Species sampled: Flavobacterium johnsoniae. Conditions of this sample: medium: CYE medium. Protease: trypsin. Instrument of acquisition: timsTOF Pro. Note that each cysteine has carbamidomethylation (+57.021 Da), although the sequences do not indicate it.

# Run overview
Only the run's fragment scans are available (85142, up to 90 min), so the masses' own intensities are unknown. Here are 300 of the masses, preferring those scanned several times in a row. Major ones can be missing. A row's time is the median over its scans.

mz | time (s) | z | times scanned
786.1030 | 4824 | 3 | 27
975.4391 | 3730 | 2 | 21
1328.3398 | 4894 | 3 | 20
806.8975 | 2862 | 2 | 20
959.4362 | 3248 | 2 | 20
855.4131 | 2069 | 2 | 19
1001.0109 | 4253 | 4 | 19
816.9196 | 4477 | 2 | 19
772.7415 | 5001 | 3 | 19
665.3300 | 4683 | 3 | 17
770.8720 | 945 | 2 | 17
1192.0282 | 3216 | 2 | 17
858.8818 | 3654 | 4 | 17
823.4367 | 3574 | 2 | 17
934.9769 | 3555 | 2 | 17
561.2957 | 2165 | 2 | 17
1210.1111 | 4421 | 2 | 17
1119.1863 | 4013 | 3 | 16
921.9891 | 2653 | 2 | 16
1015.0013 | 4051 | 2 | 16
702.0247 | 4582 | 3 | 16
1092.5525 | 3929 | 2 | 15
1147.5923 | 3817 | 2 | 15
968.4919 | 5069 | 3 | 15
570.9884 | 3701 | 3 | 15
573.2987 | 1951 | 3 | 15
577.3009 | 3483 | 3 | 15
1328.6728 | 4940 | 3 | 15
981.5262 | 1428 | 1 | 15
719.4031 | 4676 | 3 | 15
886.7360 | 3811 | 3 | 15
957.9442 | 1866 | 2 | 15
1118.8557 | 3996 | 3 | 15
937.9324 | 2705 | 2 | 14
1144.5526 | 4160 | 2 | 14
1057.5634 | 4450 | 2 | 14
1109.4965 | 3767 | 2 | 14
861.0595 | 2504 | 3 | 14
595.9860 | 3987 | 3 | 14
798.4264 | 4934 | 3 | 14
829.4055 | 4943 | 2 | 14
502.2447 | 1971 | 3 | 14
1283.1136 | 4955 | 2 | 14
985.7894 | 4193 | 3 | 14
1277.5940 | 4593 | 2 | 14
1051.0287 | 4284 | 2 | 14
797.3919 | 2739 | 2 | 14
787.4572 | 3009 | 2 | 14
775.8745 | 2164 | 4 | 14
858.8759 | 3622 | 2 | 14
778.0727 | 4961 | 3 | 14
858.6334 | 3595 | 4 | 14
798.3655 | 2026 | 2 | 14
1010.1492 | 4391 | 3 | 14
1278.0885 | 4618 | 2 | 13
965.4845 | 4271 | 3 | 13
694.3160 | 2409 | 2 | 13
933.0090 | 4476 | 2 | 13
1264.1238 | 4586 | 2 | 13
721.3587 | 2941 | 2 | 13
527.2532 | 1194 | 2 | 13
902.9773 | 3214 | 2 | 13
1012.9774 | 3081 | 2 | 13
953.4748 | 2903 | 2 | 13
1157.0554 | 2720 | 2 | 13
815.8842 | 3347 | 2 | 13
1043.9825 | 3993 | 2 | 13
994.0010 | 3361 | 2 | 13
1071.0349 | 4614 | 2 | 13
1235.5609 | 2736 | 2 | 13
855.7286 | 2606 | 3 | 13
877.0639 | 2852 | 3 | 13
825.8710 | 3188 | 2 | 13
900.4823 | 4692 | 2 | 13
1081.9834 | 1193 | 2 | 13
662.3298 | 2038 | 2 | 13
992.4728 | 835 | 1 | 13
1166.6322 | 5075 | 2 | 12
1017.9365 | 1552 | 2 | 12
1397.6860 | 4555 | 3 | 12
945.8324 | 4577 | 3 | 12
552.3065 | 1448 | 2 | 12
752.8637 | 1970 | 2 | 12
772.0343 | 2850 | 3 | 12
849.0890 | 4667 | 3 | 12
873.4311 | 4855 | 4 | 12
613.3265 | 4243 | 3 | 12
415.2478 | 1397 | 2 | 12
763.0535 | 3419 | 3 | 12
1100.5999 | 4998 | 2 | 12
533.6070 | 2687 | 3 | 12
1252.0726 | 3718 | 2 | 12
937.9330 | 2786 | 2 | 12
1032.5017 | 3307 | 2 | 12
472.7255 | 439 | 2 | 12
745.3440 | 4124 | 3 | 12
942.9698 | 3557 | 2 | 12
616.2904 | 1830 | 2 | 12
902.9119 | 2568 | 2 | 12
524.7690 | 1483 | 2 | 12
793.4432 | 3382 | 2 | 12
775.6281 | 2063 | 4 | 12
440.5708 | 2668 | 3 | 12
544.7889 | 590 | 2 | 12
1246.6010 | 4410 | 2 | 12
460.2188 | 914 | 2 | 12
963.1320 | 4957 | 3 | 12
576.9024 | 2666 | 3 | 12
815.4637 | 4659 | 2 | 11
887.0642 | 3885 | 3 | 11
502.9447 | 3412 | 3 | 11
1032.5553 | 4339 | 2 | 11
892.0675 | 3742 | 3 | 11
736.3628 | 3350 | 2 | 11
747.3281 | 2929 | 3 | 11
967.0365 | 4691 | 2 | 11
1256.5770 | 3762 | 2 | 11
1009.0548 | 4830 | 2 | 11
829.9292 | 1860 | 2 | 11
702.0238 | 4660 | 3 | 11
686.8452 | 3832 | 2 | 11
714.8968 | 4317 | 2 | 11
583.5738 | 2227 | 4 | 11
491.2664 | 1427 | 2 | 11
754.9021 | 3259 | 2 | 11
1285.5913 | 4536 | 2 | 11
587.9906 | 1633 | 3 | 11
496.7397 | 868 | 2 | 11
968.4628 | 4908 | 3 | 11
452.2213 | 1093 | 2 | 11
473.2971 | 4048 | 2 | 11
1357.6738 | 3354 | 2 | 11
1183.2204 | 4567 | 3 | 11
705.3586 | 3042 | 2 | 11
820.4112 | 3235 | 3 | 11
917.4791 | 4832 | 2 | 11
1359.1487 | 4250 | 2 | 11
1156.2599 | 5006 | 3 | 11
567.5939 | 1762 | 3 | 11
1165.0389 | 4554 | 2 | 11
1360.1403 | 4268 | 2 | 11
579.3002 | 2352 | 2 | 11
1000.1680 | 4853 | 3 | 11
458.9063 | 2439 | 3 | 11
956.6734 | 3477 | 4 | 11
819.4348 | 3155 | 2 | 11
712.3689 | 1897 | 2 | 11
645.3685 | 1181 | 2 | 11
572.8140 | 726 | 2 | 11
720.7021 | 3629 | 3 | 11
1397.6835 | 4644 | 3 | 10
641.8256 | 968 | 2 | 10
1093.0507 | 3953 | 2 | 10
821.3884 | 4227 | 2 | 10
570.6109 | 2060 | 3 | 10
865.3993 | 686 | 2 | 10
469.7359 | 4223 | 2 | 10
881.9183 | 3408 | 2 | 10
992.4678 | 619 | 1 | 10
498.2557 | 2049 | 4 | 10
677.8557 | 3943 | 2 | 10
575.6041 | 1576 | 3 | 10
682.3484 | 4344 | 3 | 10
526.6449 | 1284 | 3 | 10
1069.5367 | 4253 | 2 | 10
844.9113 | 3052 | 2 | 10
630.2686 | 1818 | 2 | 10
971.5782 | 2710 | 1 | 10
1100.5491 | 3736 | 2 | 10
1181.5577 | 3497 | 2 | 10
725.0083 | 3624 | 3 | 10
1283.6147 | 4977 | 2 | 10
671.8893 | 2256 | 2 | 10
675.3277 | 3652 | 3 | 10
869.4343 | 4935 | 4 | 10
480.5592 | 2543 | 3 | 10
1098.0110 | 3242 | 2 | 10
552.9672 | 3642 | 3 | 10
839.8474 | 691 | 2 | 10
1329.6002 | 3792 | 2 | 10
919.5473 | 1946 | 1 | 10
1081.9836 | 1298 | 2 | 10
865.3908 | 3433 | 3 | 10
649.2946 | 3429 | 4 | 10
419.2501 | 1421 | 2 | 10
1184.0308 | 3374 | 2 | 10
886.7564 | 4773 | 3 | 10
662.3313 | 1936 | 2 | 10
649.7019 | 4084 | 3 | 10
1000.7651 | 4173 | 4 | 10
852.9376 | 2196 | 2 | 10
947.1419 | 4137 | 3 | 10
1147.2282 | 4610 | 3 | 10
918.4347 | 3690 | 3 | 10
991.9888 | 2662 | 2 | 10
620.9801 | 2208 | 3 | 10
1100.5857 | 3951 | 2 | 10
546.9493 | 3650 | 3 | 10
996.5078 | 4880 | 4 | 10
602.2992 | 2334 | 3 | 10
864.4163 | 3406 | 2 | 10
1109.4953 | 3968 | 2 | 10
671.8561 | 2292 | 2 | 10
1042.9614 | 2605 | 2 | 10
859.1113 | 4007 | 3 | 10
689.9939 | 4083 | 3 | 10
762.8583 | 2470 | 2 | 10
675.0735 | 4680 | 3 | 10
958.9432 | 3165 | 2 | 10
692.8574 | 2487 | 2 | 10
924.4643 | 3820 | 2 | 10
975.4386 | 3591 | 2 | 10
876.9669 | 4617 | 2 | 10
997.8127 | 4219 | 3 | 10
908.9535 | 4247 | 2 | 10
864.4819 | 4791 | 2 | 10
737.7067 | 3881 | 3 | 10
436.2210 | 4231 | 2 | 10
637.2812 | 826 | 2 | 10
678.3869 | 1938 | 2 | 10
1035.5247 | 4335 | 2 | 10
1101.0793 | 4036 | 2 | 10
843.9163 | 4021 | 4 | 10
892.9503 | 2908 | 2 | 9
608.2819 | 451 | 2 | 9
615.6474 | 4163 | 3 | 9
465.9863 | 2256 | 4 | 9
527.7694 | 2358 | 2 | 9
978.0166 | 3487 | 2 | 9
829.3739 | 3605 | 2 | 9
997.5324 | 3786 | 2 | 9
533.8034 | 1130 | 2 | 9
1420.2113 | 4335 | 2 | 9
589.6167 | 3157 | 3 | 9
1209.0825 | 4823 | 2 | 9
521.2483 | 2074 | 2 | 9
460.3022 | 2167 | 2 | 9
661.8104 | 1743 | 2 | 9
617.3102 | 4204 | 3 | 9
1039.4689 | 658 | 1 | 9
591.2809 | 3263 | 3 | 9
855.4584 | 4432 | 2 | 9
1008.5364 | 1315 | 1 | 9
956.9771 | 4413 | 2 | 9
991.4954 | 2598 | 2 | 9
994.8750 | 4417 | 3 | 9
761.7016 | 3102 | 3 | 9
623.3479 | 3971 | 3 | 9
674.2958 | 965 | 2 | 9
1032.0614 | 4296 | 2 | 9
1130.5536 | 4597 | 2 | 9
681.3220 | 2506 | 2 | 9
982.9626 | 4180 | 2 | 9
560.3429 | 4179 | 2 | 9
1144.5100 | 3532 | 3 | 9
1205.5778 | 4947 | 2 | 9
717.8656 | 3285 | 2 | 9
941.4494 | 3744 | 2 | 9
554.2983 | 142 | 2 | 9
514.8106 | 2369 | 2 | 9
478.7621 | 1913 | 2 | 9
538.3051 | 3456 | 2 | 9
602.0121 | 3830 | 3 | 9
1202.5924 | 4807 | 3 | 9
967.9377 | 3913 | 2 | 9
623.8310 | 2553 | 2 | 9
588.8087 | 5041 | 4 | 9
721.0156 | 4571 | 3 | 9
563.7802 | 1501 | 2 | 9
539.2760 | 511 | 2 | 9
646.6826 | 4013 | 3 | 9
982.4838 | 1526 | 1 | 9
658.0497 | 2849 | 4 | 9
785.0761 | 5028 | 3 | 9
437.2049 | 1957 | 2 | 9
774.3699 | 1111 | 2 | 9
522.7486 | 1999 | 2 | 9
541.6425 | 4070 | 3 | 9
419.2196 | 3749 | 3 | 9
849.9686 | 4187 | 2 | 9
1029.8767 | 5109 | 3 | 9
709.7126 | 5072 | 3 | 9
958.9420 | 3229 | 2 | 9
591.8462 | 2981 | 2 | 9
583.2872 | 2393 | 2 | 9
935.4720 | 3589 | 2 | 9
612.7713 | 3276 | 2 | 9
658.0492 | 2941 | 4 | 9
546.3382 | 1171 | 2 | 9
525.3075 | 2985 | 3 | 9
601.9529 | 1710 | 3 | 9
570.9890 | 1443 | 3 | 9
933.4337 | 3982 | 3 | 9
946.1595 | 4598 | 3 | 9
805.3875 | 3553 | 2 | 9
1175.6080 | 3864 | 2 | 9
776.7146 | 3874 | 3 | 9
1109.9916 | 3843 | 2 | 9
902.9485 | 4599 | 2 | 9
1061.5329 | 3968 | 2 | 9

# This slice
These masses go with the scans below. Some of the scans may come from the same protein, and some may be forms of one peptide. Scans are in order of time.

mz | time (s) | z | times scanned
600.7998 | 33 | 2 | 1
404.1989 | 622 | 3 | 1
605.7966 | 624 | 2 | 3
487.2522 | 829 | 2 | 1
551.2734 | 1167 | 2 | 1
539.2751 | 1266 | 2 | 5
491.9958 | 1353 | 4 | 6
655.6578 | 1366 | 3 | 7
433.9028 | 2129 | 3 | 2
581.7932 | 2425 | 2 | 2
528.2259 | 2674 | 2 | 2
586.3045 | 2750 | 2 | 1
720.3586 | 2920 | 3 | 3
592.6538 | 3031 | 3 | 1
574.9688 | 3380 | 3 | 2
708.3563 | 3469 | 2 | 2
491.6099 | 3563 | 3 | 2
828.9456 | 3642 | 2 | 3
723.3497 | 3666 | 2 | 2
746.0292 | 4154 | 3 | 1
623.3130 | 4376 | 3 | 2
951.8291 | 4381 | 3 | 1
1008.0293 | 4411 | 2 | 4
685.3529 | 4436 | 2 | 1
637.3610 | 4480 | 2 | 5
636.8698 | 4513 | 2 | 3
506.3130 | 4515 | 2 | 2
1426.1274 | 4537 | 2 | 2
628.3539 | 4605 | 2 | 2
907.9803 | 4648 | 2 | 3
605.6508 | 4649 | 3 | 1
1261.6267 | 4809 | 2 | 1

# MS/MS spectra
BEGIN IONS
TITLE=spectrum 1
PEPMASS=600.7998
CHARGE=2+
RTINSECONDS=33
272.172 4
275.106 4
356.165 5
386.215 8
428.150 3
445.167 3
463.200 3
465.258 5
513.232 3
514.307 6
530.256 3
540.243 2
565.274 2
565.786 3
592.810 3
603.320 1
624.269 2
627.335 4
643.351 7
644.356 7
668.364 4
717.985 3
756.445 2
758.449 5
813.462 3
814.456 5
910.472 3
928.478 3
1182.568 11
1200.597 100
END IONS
Top candidate: ASDNGIEKNPR, confident
Source protein: RagB/SusD domain protein (Fjoh_2893, A5FFU9)
Interpreted peaks: 272.17: y2, 386.22: y3, 514.31: y4, 643.35: y5, 756.45: y6, 813.46: y7, 565.27: y10(2+), 445.17: b5, 910.47: y8-NH3, 540.24: b6-H2O, 1200.60: parent

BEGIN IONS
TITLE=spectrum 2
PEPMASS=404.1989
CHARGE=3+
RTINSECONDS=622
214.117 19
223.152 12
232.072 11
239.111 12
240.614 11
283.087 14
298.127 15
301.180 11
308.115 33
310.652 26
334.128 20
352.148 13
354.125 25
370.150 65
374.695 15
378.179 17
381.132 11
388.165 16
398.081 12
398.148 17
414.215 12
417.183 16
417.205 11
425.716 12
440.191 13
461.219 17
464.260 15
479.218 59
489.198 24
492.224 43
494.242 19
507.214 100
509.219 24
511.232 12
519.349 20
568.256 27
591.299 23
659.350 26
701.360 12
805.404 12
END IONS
Top candidate: HTMHIVNCAK, confident
Source protein: Probable transaldolase (tal, A0A1M5ICD8)
Interpreted peaks: 378.18: y3, 492.22: y4, 591.30: y5, 239.11: b2, 370.15: b3, 507.21: b4, 310.65: b5(2+), 417.21: b7(2+), 352.15: b3-H2O, 489.20: b4-H2O, 701.36: b6-H2O, 479.22: a4, 464.26: internal-HIVN

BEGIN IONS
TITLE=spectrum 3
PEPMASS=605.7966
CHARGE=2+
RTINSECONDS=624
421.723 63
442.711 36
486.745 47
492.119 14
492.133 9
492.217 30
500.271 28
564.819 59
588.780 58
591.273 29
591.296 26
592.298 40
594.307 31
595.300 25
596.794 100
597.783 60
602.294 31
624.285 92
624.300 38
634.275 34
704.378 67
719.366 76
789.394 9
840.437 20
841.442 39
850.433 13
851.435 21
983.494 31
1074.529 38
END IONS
Top candidate: HTMHIVNCAK, confident
Source protein: Probable transaldolase (tal, A0A1M5ICD8)
Interpreted peaks: 492.22: y4, 591.30: y5, 704.38: y6, 841.44: y7, 486.75: y8(2+), 719.37: b6, 602.29: b5-H2O, 596.79: parent-H2O(2+)

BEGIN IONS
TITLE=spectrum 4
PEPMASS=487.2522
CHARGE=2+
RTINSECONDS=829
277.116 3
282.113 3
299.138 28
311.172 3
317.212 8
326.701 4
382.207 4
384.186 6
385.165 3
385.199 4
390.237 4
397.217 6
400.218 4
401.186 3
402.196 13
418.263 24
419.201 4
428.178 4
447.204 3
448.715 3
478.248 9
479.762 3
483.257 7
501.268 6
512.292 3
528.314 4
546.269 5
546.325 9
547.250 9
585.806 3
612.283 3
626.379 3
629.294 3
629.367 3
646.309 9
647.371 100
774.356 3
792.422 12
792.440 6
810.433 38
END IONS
Top candidate: YYTQTAVK, confident
Source protein: DUF3570 domain-containing protein (SAMN05444388_12510, A0A1M5W928)
Interpreted peaks: 317.21: y3, 418.26: y4, 546.33: y5, 647.37: y6, 810.43: y7, 428.18: b3, 528.31: y5-H2O, 629.37: y6-H2O, 792.42: y7-H2O, 299.14: a2, 478.25: parent-H2O(2+), 400.22: internal-QTAV, 402.20: internal-TQTA

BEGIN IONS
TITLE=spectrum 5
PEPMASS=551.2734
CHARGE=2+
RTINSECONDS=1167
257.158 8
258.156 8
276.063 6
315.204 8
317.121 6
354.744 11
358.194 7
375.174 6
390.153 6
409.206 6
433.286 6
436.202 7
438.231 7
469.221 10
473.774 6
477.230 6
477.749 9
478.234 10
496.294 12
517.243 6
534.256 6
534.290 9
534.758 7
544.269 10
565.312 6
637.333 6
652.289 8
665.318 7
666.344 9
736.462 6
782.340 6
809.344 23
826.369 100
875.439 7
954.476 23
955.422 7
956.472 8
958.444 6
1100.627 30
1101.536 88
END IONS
Top candidate: FKCDLYQK, confident
Source protein: Putative auto-transporter adhesin head GIN domain-containing protein (Fjoh_0198, A5FNI5)
Interpreted peaks: 438.23: y3, 666.34: y5, 826.37: y6, 954.48: y7, 436.20: b3, 955.42: b7, 257.16: y2-H2O, 534.29: y4-NH3, 809.34: y6-NH3, 258.16: b2-H2O, 469.22: b7-H2O(2+), 1101.54: parent, 517.24: internal-KCDL

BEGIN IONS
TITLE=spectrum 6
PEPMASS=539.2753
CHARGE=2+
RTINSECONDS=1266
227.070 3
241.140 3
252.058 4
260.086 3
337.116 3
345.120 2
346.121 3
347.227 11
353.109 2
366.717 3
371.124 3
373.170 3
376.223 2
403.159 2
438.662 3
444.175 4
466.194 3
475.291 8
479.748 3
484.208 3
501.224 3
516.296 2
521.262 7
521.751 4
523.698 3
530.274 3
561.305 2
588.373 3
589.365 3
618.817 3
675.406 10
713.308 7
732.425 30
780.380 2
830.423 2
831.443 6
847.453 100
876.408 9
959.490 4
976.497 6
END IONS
Top candidate: TEDGSLQLSK, confident
Source protein: Putative auto-transporter adhesin head GIN domain-containing protein (Fjoh_0198, A5FNI5)
Interpreted peaks: 347.23: y3, 475.29: y4, 588.37: y5, 675.41: y6, 732.43: y7, 366.72: y7(2+), 847.45: y8, 976.50: y9, 346.12: b3, 830.42: y8-NH3, 479.75: y9-H2O(2+), 713.31: b7-H2O, 530.27: parent-H2O(2+), 260.09: internal-DGS, 373.17: internal-DGSL

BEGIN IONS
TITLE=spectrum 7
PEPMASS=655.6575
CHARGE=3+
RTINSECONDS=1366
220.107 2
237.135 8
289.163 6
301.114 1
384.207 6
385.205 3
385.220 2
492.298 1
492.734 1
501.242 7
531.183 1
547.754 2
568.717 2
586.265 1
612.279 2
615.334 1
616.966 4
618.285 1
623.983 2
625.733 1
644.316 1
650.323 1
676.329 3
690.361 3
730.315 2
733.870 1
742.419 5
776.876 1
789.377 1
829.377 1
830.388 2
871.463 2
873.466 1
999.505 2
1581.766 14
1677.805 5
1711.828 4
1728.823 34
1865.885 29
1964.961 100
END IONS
Top candidate: VHFSDGSVHQEKLPDNR, confident
Source protein: DUF3570 domain-containing protein (SAMN05444388_12510, A0A1M5W928)
Interpreted peaks: 289.16: y2, 501.24: y4, 742.42: y6, 871.46: y7, 999.51: y8, 690.36: y12(2+), 1581.77: y14, 1728.82: y15, 1865.89: y16, 237.14: b2, 384.21: b3, 586.27: b5, 730.32: b7, 829.38: b8, 547.75: b10(2+), 612.28: b11(2+), 676.33: b12(2+), 1711.83: y15-NH3, 830.39: b15-NH3(2+), 1964.96: parent

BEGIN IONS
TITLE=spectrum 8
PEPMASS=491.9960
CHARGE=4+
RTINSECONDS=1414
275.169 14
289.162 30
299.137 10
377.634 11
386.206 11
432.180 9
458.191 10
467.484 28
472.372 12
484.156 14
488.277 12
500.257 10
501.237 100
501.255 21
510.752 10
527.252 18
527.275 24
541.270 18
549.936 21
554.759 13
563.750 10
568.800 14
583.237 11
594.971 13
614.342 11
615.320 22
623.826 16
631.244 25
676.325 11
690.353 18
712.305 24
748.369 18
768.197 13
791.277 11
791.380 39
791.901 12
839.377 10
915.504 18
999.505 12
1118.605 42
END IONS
The same neutral mass as scan 7, at another charge. Recurring here: scan 7's b12(2+), y2, y4, y8 and y12(2+).
Top candidate: VHFSDGSVHQEKLPDNR, fairly confident
Source protein: DUF3570 domain-containing protein (SAMN05444388_12510, A0A1M5W928)
Interpreted peaks: 289.16: y2, 501.24: y4, 999.51: y8, 500.26: y8(2+), 568.80: y9(2+), 690.35: y12(2+), 791.38: y14(2+), 676.33: b12(2+), 712.31: b7-H2O

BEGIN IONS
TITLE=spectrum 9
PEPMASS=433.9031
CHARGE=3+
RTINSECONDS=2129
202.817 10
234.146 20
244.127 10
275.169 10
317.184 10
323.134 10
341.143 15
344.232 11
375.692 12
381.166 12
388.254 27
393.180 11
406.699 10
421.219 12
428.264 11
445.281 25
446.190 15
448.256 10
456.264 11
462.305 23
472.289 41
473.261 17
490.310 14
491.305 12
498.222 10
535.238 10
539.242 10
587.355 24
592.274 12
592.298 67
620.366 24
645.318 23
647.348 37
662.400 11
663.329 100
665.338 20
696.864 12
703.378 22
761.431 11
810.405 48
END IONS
Top candidate: KFTLFADDKSK, fairly confident
Source protein: Putative auto-transporter adhesin head GIN domain-containing protein (Fjoh_0198, A5FNI5)
Interpreted peaks: 234.15: y2, 592.30: y5, 663.33: y6, 810.41: y7, 490.31: b4, 344.23: y3-H2O, 645.32: y6-H2O, 472.29: b4-H2O, 446.19: internal-DDKS

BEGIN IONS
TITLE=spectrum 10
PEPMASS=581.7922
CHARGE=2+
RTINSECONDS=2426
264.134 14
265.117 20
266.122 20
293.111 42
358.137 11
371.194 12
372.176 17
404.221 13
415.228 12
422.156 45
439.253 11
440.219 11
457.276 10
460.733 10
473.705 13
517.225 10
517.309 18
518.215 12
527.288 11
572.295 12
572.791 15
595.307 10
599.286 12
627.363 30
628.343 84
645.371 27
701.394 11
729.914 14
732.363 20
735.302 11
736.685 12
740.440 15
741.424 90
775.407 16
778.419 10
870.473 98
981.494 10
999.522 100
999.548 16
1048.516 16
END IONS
Top candidate: no reliable match

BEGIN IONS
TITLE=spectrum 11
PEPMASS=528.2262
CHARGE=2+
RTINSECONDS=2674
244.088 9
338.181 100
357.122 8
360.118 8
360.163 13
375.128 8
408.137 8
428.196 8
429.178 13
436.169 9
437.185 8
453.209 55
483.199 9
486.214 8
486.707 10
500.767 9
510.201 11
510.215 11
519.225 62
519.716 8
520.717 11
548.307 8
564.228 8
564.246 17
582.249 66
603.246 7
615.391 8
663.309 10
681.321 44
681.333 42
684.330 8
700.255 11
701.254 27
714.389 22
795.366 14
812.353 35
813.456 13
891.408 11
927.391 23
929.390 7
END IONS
Top candidate: QDMVEDYR, confident
Source protein: Keratin, type II cytoskeletal 1 (KRT1, P04264, Homo sapiens) (or a close relative), a common contaminant
Interpreted peaks: 338.18: y2, 453.21: y3, 582.25: y4, 681.32: y5, 812.35: y6, 927.39: y7, 375.13: b3, 603.25: b5, 564.25: y4-H2O, 663.31: y5-H2O, 357.12: b3-H2O, 700.26: b6-H2O, 701.25: b6-NH3, 519.23: parent-H2O(2+), 519.72: parent-NH3(2+), 408.14: internal-EDY

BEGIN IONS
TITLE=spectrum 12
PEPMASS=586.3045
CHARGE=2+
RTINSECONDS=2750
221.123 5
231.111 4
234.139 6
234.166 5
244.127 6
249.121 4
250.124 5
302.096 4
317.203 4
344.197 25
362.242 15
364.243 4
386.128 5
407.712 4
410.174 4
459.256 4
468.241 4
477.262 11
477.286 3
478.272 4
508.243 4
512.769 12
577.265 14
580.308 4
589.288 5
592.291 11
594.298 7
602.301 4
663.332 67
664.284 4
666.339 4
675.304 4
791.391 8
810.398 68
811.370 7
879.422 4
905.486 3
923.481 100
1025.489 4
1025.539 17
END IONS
Against scan 9, this peptide measures about 128.09 Da lighter. The peaks in common include that scan's y5, y6 and y7.
Top candidate: FTLFADDKSK, confident
Source protein: Putative auto-transporter adhesin head GIN domain-containing protein (Fjoh_0198, A5FNI5)
Interpreted peaks: 362.24: y3, 477.26: y4, 592.29: y5, 663.33: y6, 810.40: y7, 923.48: y8, 512.77: y9(2+), 249.12: b2, 580.31: b5, 1025.49: b9, 459.26: y4-H2O, 905.49: y8-H2O, 231.11: b2-H2O, 344.20: b3-H2O, 244.13: internal-DK, 302.10: internal-ADD

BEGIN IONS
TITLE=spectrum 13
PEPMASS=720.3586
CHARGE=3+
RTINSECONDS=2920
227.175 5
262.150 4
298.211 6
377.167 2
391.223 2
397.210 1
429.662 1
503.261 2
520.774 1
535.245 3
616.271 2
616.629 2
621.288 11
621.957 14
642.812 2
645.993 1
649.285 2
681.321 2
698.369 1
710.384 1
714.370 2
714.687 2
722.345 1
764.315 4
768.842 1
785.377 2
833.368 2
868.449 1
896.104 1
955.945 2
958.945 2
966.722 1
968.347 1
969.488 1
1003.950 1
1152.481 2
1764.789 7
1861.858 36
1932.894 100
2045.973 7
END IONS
Top candidate: LIAPVELRN[+0.9840]GTTEDNGTDSR, fairly confident
Source protein: DUF3570 domain-containing protein (SAMN05444388_12510, A0A1M5W928)
Interpreted peaks: 262.15: y2, 535.25: y5, 649.29: y6, 764.32: y7, 1152.48: y11, 768.84: y14(2+), 833.37: y15(2+), 1764.79: y16, 1861.86: y17, 621.29: y17(3+), 1932.89: y18, 2045.97: y19, 227.18: b2, 298.21: b3, 698.37: b13(2+), 714.69: parent-NH3(3+), 397.21: internal-APVE, 710.38: internal-PVELRN[+0.9840]

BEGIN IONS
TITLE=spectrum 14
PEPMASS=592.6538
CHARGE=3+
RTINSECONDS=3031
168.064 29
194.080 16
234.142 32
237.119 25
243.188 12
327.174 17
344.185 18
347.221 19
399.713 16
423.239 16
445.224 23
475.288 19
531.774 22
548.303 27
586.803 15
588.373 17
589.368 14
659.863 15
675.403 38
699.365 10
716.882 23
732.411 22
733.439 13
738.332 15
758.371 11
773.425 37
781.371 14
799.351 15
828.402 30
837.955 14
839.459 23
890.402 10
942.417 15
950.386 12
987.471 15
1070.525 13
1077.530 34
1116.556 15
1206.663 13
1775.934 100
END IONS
Relative to scan 6, the neutral mass is about 698.40 Da heavier. The peaks in common include scan 6's y4, y5, y6 and y7.
Top candidate: TELNLKTEDGSLQLSK, confident
Source protein: Putative auto-transporter adhesin head GIN domain-containing protein (Fjoh_0198, A5FNI5)
Interpreted peaks: 234.14: y2, 475.29: y4, 588.37: y5, 675.40: y6, 732.41: y7, 1077.53: y10, 659.86: y12(2+), 716.88: y13(2+), 773.43: y14(2+), 837.96: y15(2+), 344.19: b3, 1775.93: parent

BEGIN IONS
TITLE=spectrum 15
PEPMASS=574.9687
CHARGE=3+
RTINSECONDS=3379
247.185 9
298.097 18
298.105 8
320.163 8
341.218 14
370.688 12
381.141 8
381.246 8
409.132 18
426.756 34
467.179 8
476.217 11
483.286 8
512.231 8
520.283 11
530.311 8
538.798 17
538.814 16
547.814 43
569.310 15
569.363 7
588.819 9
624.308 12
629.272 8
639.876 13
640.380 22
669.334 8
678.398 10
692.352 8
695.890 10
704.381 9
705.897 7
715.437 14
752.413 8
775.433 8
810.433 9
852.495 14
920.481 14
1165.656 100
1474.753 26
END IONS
Top candidate: EGEELAELHEQIVVK, fairly confident
Source protein: Probable transaldolase (tal, A0A1M5ICD8)
Interpreted peaks: 715.44: y6, 852.50: y7, 426.76: y7(2+), 483.29: y8(2+), 547.81: y9(2+), 1165.66: y10, 639.88: y11(2+), 629.27: b6, 569.36: y5-NH3, 538.81: y9-H2O(2+), 695.89: y12-NH3(2+), 298.11: b3-H2O, 341.22: internal-QIV

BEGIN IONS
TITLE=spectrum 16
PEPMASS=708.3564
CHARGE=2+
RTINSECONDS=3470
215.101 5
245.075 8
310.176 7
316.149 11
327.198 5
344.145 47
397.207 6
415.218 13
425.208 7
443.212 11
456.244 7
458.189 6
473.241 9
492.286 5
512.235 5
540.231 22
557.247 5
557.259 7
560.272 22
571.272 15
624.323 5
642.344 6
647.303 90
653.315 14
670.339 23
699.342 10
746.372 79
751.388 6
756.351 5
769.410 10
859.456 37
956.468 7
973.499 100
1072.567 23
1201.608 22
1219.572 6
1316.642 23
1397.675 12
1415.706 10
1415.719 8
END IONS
Top candidate: VDEVNLVSSYYK, confident
Source protein: DUF3570 domain-containing protein (SAMN05444388_12510, A0A1M5W928)
Interpreted peaks: 310.18: y2, 473.24: y3, 560.27: y4, 647.30: y5, 746.37: y6, 859.46: y7, 973.50: y8, 1072.57: y9, 1201.61: y10, 1316.64: y11, 215.10: b2, 344.15: b3, 443.21: b4, 557.26: b5, 670.34: b6, 769.41: b7, 956.47: y8-NH3, 425.21: b4-H2O, 540.23: b5-NH3, 653.32: b6-NH3, 316.15: a3, 415.22: a4, 642.34: a6, 1415.71: parent, 245.08: internal-DE, 456.24: internal-EVNL, 458.19: internal-DEVN

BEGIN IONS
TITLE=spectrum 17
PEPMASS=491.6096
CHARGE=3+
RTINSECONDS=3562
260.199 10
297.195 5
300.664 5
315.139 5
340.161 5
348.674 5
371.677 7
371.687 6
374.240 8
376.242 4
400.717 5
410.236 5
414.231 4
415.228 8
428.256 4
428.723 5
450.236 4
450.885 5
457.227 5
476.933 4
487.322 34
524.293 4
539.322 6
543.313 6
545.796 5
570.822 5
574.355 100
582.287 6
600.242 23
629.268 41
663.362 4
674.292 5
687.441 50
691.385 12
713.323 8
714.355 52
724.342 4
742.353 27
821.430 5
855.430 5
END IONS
Top candidate: T[-18.0106]TGMKGDIISLNLK, doubtful; alternatively TT[-18.0106]GMKGDIISLNLK, doubtful; alternatively TTGMKGD[-18.0106]IISLNLK, doubtful
The doubt is over which residue is modified.
Source protein: DUF3570 domain-containing protein (SAMN05444388_12510, A0A1M5W928), if the peptide is right
Interpreted peaks under the best match: 260.20: y2, 374.24: y3, 487.32: y4, 574.36: y5, 687.44: y6, 450.24: b9(2+)

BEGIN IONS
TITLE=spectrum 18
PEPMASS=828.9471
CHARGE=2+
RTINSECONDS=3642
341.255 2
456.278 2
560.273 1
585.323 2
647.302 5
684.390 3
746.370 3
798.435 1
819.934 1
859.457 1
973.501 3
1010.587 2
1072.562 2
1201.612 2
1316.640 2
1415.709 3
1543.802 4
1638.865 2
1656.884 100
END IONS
Against scan 16, this peptide measures about 241.18 Da heavier. The peaks in common include that scan's y4, y5, y6, y7, y8, y9, y10 and y11. Shifted by that mass: that scan's b2 to 456.28 (b4 here), b3 to 585.32 (b5 here), b4 to 684.39 (b6 here), b5 to 798.44 (b7 here), b7 to 1010.59 (b9 here).
Top candidate: LKVDEVNLVSSYYK, confident
Source protein: DUF3570 domain-containing protein (SAMN05444388_12510, A0A1M5W928)
Interpreted peaks: 560.27: y4, 647.30: y5, 746.37: y6, 859.46: y7, 973.50: y8, 1072.56: y9, 1201.61: y10, 1316.64: y11, 1415.71: y12, 1543.80: y13, 341.26: b3, 456.28: b4, 585.32: b5, 684.39: b6, 798.44: b7, 1010.59: b9, 819.93: parent-H2O(2+), 1656.88: parent

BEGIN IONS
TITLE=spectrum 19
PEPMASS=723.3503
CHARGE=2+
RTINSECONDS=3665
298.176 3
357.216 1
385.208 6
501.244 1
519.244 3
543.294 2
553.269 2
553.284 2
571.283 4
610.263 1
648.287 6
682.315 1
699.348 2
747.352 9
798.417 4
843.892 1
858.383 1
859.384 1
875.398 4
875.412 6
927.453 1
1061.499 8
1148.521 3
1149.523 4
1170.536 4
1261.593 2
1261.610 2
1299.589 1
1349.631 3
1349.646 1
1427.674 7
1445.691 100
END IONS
Top candidate: PSLSWQVENEEK, confident
Source protein: DUF3570 domain-containing protein (SAMN05444388_12510, A0A1M5W928)
Interpreted peaks: 519.24: y4, 648.29: y5, 747.35: y6, 875.41: y7, 1061.50: y8, 1148.52: y9, 1261.61: y10, 298.18: b3, 385.21: b4, 571.28: b5, 699.35: b6, 798.42: b7, 927.45: b8, 1170.54: b10, 1299.59: b11, 858.38: y7-NH3, 553.28: b5-H2O, 682.32: b6-NH3, 357.22: a4, 543.29: a5, 1445.69: parent, 501.24: internal-SWQV, 859.38: y7-NH3 iso1, 1149.52: y9 iso1

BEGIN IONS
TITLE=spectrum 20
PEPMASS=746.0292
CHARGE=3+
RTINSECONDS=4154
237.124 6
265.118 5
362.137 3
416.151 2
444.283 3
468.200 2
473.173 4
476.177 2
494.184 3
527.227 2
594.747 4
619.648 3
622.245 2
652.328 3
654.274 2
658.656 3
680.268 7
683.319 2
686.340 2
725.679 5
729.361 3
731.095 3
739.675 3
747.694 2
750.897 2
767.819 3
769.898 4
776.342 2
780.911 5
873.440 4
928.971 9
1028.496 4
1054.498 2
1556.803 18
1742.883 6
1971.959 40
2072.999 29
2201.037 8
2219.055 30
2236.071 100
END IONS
Top candidate: YTDNWGINSHTFNIETPVK, fairly confident
Source protein: DUF3570 domain-containing protein (SAMN05444388_12510, A0A1M5W928)
Interpreted peaks: 444.28: y4, 1556.80: y14, 1742.88: y15, 928.97: y16(2+), 619.65: y16(3+), 1971.96: y17, 2073.00: y18, 265.12: b2, 494.18: b4, 680.27: b5, 594.75: b10(2+), 769.90: y14-H2O(2+), 1028.50: y18-NH3(2+), 362.14: b3-H2O, 476.18: b4-H2O, 237.12: a2, 2236.07: parent

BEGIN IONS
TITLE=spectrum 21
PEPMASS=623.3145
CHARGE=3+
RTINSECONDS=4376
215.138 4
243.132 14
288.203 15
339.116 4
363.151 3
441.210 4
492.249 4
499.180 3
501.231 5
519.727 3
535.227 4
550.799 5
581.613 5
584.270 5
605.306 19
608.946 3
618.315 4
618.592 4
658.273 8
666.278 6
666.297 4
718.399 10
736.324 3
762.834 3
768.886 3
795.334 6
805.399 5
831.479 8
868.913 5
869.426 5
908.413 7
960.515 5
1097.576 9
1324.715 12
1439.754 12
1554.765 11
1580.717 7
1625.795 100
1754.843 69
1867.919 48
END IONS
Top candidate: IEADDNLHEIIAMDLR, confident
Source protein: Putative auto-transporter adhesin head GIN domain-containing protein (Fjoh_0198, A5FNI5)
Interpreted peaks: 288.20: y2, 605.31: y5, 718.40: y6, 831.48: y7, 960.52: y8, 1097.58: y9, 1324.72: y11, 1439.75: y12, 1554.77: y13, 1625.80: y14, 1754.84: y15, 243.13: b2, 658.27: b6, 908.41: b8, 1580.72: b14, 768.89: y13-H2O(2+), 868.91: y15-H2O(2+), 869.43: y15-NH3(2+), 215.14: a2, 1867.92: parent

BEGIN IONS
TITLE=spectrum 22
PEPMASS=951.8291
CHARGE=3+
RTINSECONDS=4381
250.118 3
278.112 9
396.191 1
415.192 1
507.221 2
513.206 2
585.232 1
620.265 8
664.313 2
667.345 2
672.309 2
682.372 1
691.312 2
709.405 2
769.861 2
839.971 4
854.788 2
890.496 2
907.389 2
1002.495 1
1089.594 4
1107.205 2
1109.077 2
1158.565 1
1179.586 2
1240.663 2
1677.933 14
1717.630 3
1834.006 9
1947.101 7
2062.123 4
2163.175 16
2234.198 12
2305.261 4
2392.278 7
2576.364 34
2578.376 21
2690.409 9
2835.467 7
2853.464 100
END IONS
Top candidate: YNPSSAATDLGVPYVTKPEGALLAQYK, fairly confident
Source protein: RagB/SusD domain protein (Fjoh_2893, A5FFU9)
Interpreted peaks: 1089.59: y10, 709.41: y13(2+), 1677.93: y15, 1834.01: y17, 1947.10: y18, 2062.12: y19, 2163.18: y20, 2234.20: y21, 2305.26: y22, 2392.28: y23, 2576.36: y25, 2690.41: y26, 278.11: b2, 620.27: b6, 691.31: b7, 907.39: b9, 1109.08: y21-NH3(2+), 1158.57: b12-H2O, 250.12: a2, 2853.46: parent

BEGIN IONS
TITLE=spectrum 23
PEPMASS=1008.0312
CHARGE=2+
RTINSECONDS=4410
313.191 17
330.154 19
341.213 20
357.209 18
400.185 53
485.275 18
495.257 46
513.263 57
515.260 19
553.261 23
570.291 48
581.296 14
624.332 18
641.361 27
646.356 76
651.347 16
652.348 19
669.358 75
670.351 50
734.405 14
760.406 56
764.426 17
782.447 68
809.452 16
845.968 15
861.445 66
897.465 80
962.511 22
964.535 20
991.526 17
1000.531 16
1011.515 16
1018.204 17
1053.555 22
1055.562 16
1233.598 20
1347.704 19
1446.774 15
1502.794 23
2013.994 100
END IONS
Top candidate: EAQALGVLDGVTTNPSLMAK, confident
Source protein: Probable transaldolase (tal, A0A1M5ICD8)
Interpreted peaks: 646.36: y6, 760.41: y7, 861.45: y8, 962.51: y9, 1233.60: y12, 1502.79: y15, 400.19: b4, 513.26: b5, 570.29: b6, 669.36: b7, 782.45: b8, 897.47: b9, 1053.56: b11, 495.26: b5-H2O, 553.26: b6-NH3, 651.35: b7-H2O, 764.43: b8-H2O, 485.28: a5, 641.36: a7

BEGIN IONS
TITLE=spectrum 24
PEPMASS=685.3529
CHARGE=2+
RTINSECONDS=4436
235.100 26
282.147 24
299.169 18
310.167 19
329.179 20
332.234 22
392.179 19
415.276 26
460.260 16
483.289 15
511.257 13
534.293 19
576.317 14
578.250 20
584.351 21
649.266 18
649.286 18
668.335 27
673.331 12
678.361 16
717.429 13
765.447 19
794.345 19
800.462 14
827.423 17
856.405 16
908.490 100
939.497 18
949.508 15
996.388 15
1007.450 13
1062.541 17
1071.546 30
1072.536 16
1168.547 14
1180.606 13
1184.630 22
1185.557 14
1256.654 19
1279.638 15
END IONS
Top candidate: NAIYLDFSDAIK, fairly confident
Source protein: succinate dehydrogenase (Fjoh_3325, A5FEM1)
Interpreted peaks: 908.49: y8, 1071.55: y9, 1184.63: y10, 299.17: b3, 282.15: b3-NH3, 673.33: b6-NH3, 392.18: internal-YLD

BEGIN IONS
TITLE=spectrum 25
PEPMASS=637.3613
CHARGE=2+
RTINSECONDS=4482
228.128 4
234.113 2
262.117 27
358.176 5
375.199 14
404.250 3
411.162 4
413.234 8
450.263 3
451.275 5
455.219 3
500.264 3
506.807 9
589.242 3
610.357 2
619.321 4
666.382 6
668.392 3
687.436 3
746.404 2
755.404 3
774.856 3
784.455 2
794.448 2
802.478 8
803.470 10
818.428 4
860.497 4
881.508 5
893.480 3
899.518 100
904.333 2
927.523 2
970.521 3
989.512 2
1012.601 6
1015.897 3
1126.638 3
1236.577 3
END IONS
Top candidate: FNLPN[+0.9840]GLLGISK, confident
Source protein: DUF3570 domain-containing protein (SAMN05444388_12510, A0A1M5W928)
Interpreted peaks: 404.25: y4, 687.44: y7, 802.48: y8, 899.52: y9, 450.26: y9(2+), 1012.60: y10, 506.81: y10(2+), 1126.64: y11, 262.12: b2, 375.20: b3, 784.46: y8-H2O, 881.51: y9-H2O, 358.18: b3-NH3

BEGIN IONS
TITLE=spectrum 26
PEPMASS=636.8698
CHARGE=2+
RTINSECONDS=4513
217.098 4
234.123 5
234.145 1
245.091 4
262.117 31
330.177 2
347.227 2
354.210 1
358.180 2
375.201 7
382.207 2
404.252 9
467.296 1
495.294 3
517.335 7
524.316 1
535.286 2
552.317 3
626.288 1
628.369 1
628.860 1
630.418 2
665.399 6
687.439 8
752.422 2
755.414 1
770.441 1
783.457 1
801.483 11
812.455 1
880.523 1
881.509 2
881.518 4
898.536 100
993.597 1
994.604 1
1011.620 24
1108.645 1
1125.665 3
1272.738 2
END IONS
Compared with scan 25, this peptide measures about 0.98 Da lighter. The peaks in common include scan 25's b2, b3, y4 and y7. Moved by the same mass: that scan's y8 to 801.48, y9 to 898.54, y10 to 1011.62, y11 to 1125.67.
Top candidate: FNLPNGLLGISK, confident
Source protein: DUF3570 domain-containing protein (SAMN05444388_12510, A0A1M5W928)
Interpreted peaks: 234.15: y2, 347.23: y3, 404.25: y4, 517.34: y5, 630.42: y6, 687.44: y7, 801.48: y8, 898.54: y9, 1011.62: y10, 1125.67: y11, 262.12: b2, 375.20: b3, 880.52: y9-H2O, 881.51: y9-NH3, 1108.65: y11-NH3, 245.09: b2-NH3, 358.18: b3-NH3, 626.29: b6-NH3, 234.12: a2, 1272.74: parent, 382.21: internal-LPNG, 495.29: internal-PNGLL, 552.32: internal-PNGLLG

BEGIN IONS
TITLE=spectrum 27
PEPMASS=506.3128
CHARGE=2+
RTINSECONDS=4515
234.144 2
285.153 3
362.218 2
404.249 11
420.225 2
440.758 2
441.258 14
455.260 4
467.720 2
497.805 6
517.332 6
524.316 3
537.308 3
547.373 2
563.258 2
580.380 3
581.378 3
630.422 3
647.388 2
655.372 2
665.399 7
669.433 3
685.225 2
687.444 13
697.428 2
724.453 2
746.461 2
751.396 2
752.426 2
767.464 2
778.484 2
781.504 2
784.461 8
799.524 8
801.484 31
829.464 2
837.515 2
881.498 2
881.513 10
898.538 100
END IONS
Compared with scan 26, this peptide measures about 261.11 Da lighter. The peaks in common include that scan's y2, y4, y5, y6, y7, y8 and y9.
Top candidate: LPNGLLGISK, confident
Source protein: DUF3570 domain-containing protein (SAMN05444388_12510, A0A1M5W928)
Interpreted peaks: 234.14: y2, 404.25: y4, 517.33: y5, 630.42: y6, 687.44: y7, 801.48: y8, 898.54: y9, 665.40: b7, 778.48: b8, 669.43: y7-H2O, 784.46: y8-NH3, 881.51: y9-NH3, 440.76: y9-H2O(2+), 441.26: y9-NH3(2+), 647.39: b7-H2O, 497.81: parent-NH3(2+)

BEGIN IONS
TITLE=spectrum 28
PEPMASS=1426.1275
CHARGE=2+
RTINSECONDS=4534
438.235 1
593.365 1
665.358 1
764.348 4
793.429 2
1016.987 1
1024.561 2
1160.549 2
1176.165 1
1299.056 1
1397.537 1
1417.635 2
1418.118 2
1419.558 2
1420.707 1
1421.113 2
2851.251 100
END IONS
Top candidate: GNSFMAGVSSSTEYDYQSFGANIGFSK, tentative
Source protein: DUF3570 domain-containing protein (SAMN05444388_12510, A0A1M5W928), if the peptide is right
Interpreted peaks: 438.24: y4, 665.36: y6, 793.43: y8, 764.35: b8, 1417.64: parent-NH3(2+), 2851.25: parent

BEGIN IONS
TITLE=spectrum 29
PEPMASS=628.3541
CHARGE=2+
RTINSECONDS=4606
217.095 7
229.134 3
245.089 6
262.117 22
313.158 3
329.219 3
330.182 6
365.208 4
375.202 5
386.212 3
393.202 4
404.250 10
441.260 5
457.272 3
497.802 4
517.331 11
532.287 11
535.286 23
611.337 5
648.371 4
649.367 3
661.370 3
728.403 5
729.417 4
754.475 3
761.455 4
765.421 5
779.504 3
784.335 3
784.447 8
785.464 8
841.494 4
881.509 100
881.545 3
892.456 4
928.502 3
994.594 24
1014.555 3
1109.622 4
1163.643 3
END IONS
Top candidate: FNLPN[-17.0265]GLLGISK, tentative
Source protein: DUF3570 domain-containing protein (SAMN05444388_12510, A0A1M5W928), if the peptide is right
Interpreted peaks: 404.25: y4, 517.33: y5, 784.45: y8, 881.51: y9, 441.26: y9(2+), 994.59: y10, 497.80: y10(2+), 262.12: b2, 375.20: b3, 329.22: y3-H2O, 245.09: b2-NH3, 892.46: b9-NH3, 535.29: internal-PN[-17.0265]GLLG

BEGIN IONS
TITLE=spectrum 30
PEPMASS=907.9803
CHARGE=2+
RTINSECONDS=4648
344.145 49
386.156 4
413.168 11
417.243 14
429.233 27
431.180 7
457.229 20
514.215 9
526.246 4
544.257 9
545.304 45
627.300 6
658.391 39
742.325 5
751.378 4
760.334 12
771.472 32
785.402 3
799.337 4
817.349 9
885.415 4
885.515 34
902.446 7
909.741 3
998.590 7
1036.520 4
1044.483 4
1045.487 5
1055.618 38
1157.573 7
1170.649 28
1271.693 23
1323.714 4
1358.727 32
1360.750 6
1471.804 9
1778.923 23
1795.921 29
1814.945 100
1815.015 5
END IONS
Top candidate: LDDISTDGLNLIQEIR, confident
Source protein: Probable transaldolase (tal, A0A1M5ICD8)
Interpreted peaks: 417.24: y3, 545.30: y4, 658.39: y5, 771.47: y6, 885.52: y7, 998.59: y8, 1055.62: y9, 1170.65: y10, 1271.69: y11, 1358.73: y12, 1471.80: y13, 344.15: b3, 457.23: b4, 544.26: b5, 760.33: b7, 817.35: b8, 1044.48: b10, 1157.57: b11, 785.40: y14-NH3(2+), 526.25: b5-H2O, 627.30: b6-H2O, 742.33: b7-H2O, 799.34: b8-H2O, 429.23: a4, 1814.95: parent, 431.18: internal-DDIS

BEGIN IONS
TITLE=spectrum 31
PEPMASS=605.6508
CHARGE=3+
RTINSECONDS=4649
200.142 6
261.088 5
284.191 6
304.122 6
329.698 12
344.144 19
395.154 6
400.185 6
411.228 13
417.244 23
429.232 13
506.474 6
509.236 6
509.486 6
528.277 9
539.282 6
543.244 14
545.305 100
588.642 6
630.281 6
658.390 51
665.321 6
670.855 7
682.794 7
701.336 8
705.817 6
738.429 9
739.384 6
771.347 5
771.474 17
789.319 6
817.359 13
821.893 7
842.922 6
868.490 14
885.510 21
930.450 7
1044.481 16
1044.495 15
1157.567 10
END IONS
The same neutral mass as scan 30, at another charge and at about the same time. Shared peaks include that scan's b8, b10, b11, y3, y4, y5, y6 and y7.
Top candidate: LDDISTDGLNLIQEIR, fairly confident
Source protein: Probable transaldolase (tal, A0A1M5ICD8)
Interpreted peaks: 417.24: y3, 545.31: y4, 658.39: y5, 329.70: y5(2+), 771.47: y6, 885.51: y7, 344.14: b3, 817.36: b8, 930.45: b9, 1044.48: b10, 1157.57: b11, 528.28: y4-NH3, 868.49: y7-NH3, 670.86: y12-H2O(2+), 842.92: y15-NH3(2+), 400.19: internal-DGLN

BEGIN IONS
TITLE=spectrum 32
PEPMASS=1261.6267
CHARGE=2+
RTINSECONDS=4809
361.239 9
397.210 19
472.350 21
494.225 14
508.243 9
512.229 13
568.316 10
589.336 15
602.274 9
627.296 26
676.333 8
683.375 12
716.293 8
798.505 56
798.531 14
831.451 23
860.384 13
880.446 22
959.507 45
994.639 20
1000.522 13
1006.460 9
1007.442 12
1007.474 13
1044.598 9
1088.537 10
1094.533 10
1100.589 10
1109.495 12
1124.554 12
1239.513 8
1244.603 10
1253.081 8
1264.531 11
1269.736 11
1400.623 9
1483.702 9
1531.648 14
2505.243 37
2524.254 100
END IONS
Top candidate: IYAIQELQLDNITFNSFDYSK, fairly confident
Source protein: Putative auto-transporter adhesin head GIN domain-containing protein (Fjoh_0198, A5FNI5)
Interpreted peaks: 397.21: y3, 512.23: y4, 860.38: y7, 1007.44: y8, 589.34: b5, 831.45: b7, 959.51: b8, 494.23: y4-H2O

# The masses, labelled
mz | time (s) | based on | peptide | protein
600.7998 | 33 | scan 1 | ASDNGIEKNPR | RagB/SusD domain protein (A5FFU9)
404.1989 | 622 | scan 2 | HTMHIVNCAK | tal
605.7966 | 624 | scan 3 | HTMHIVNCAK | tal
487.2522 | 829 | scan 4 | YYTQTAVK | DUF3570 domain-containing protein (A0A1M5W928)
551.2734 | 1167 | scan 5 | FKCDLYQK | Putative auto-transporter adhesin head GIN domain-containing protein (A5FNI5)
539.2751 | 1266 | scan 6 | TEDGSLQLSK | Putative auto-transporter adhesin head GIN domain-containing protein (A5FNI5)
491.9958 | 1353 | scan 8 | VHFSDGSVHQEKLPDNR | DUF3570 domain-containing protein (A0A1M5W928)
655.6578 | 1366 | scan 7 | VHFSDGSVHQEKLPDNR | DUF3570 domain-containing protein (A0A1M5W928)
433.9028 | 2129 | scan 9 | KFTLFADDKSK | Putative auto-transporter adhesin head GIN domain-containing protein (A5FNI5)
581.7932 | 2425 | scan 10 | not assigned | -
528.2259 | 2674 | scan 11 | QDMVEDYR | KRT1 of Homo sapiens (or a close relative), a contaminant
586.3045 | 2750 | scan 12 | FTLFADDKSK | Putative auto-transporter adhesin head GIN domain-containing protein (A5FNI5)
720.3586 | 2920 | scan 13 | LIAPVELRN[+0.9840]GTTEDNGTDSR | DUF3570 domain-containing protein (A0A1M5W928)
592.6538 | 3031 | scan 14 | TELNLKTEDGSLQLSK | Putative auto-transporter adhesin head GIN domain-containing protein (A5FNI5)
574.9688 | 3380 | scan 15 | EGEELAELHEQIVVK | tal
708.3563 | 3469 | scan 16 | VDEVNLVSSYYK | DUF3570 domain-containing protein (A0A1M5W928)
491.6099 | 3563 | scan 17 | T[-18.0106]TGMKGDIISLNLK (only a guess) | DUF3570 domain-containing protein (A0A1M5W928), if the peptide is right
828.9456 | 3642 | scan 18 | LKVDEVNLVSSYYK | DUF3570 domain-containing protein (A0A1M5W928)
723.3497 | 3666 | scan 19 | PSLSWQVENEEK | DUF3570 domain-containing protein (A0A1M5W928)
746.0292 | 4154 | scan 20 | YTDNWGINSHTFNIETPVK | DUF3570 domain-containing protein (A0A1M5W928)
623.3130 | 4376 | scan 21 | IEADDNLHEIIAMDLR | Putative auto-transporter adhesin head GIN domain-containing protein (A5FNI5)
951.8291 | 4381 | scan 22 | YNPSSAATDLGVPYVTKPEGALLAQYK | RagB/SusD domain protein (A5FFU9)
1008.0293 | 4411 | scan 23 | EAQALGVLDGVTTNPSLMAK | tal
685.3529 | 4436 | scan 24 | NAIYLDFSDAIK | succinate dehydrogenase (A5FEM1)
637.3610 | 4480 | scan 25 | FNLPN[+0.9840]GLLGISK | DUF3570 domain-containing protein (A0A1M5W928)
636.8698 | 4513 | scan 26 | FNLPNGLLGISK | DUF3570 domain-containing protein (A0A1M5W928)
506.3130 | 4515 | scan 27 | LPNGLLGISK | DUF3570 domain-containing protein (A0A1M5W928)
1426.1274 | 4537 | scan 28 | GNSFMAGVSSSTEYDYQSFGANIGFSK (uncertain) | DUF3570 domain-containing protein (A0A1M5W928), if the peptide is right
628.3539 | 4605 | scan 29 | FNLPN[-17.0265]GLLGISK (only a guess) | DUF3570 domain-containing protein (A0A1M5W928), if the peptide is right
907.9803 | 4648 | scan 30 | LDDISTDGLNLIQEIR | tal
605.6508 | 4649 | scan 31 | LDDISTDGLNLIQEIR | tal
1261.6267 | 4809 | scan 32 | IYAIQELQLDNITFNSFDYSK | Putative auto-transporter adhesin head GIN domain-containing protein (A5FNI5)

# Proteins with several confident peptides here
- Scans 1 and 22: 2 peptides of RagB/SusD domain protein (Fjoh_2893, A5FFU9). These scans cover residues 148-174 and 482-492 of its 492 residues.
- Scans 2, 3, 15, 23, 30 and 31: 4 peptides of Probable transaldolase (tal, A0A1M5ICD8). These scans cover residues 15-34, 73-87, 137-152 and 171-180 of its 218 residues.
- Scans 4, 7, 8, 13, 16, 18, 19, 20, 25, 26 and 27: 9 peptides of DUF3570 domain-containing protein (SAMN05444388_12510, A0A1M5W928). These scans cover residues 32-45, 119-130, 179-198, 237-253, 279-297, 310-317 and 352-363 of its 392 residues. Scans 17, 28 and 29 may belong here too.
- Scans 5, 6, 9, 12, 14, 21 and 32: 7 peptides of Putative auto-transporter adhesin head GIN domain-containing protein (Fjoh_0198, A5FNI5). These scans cover residues 77-92, 131-151, 160-186 and 199-206 of its 290 residues.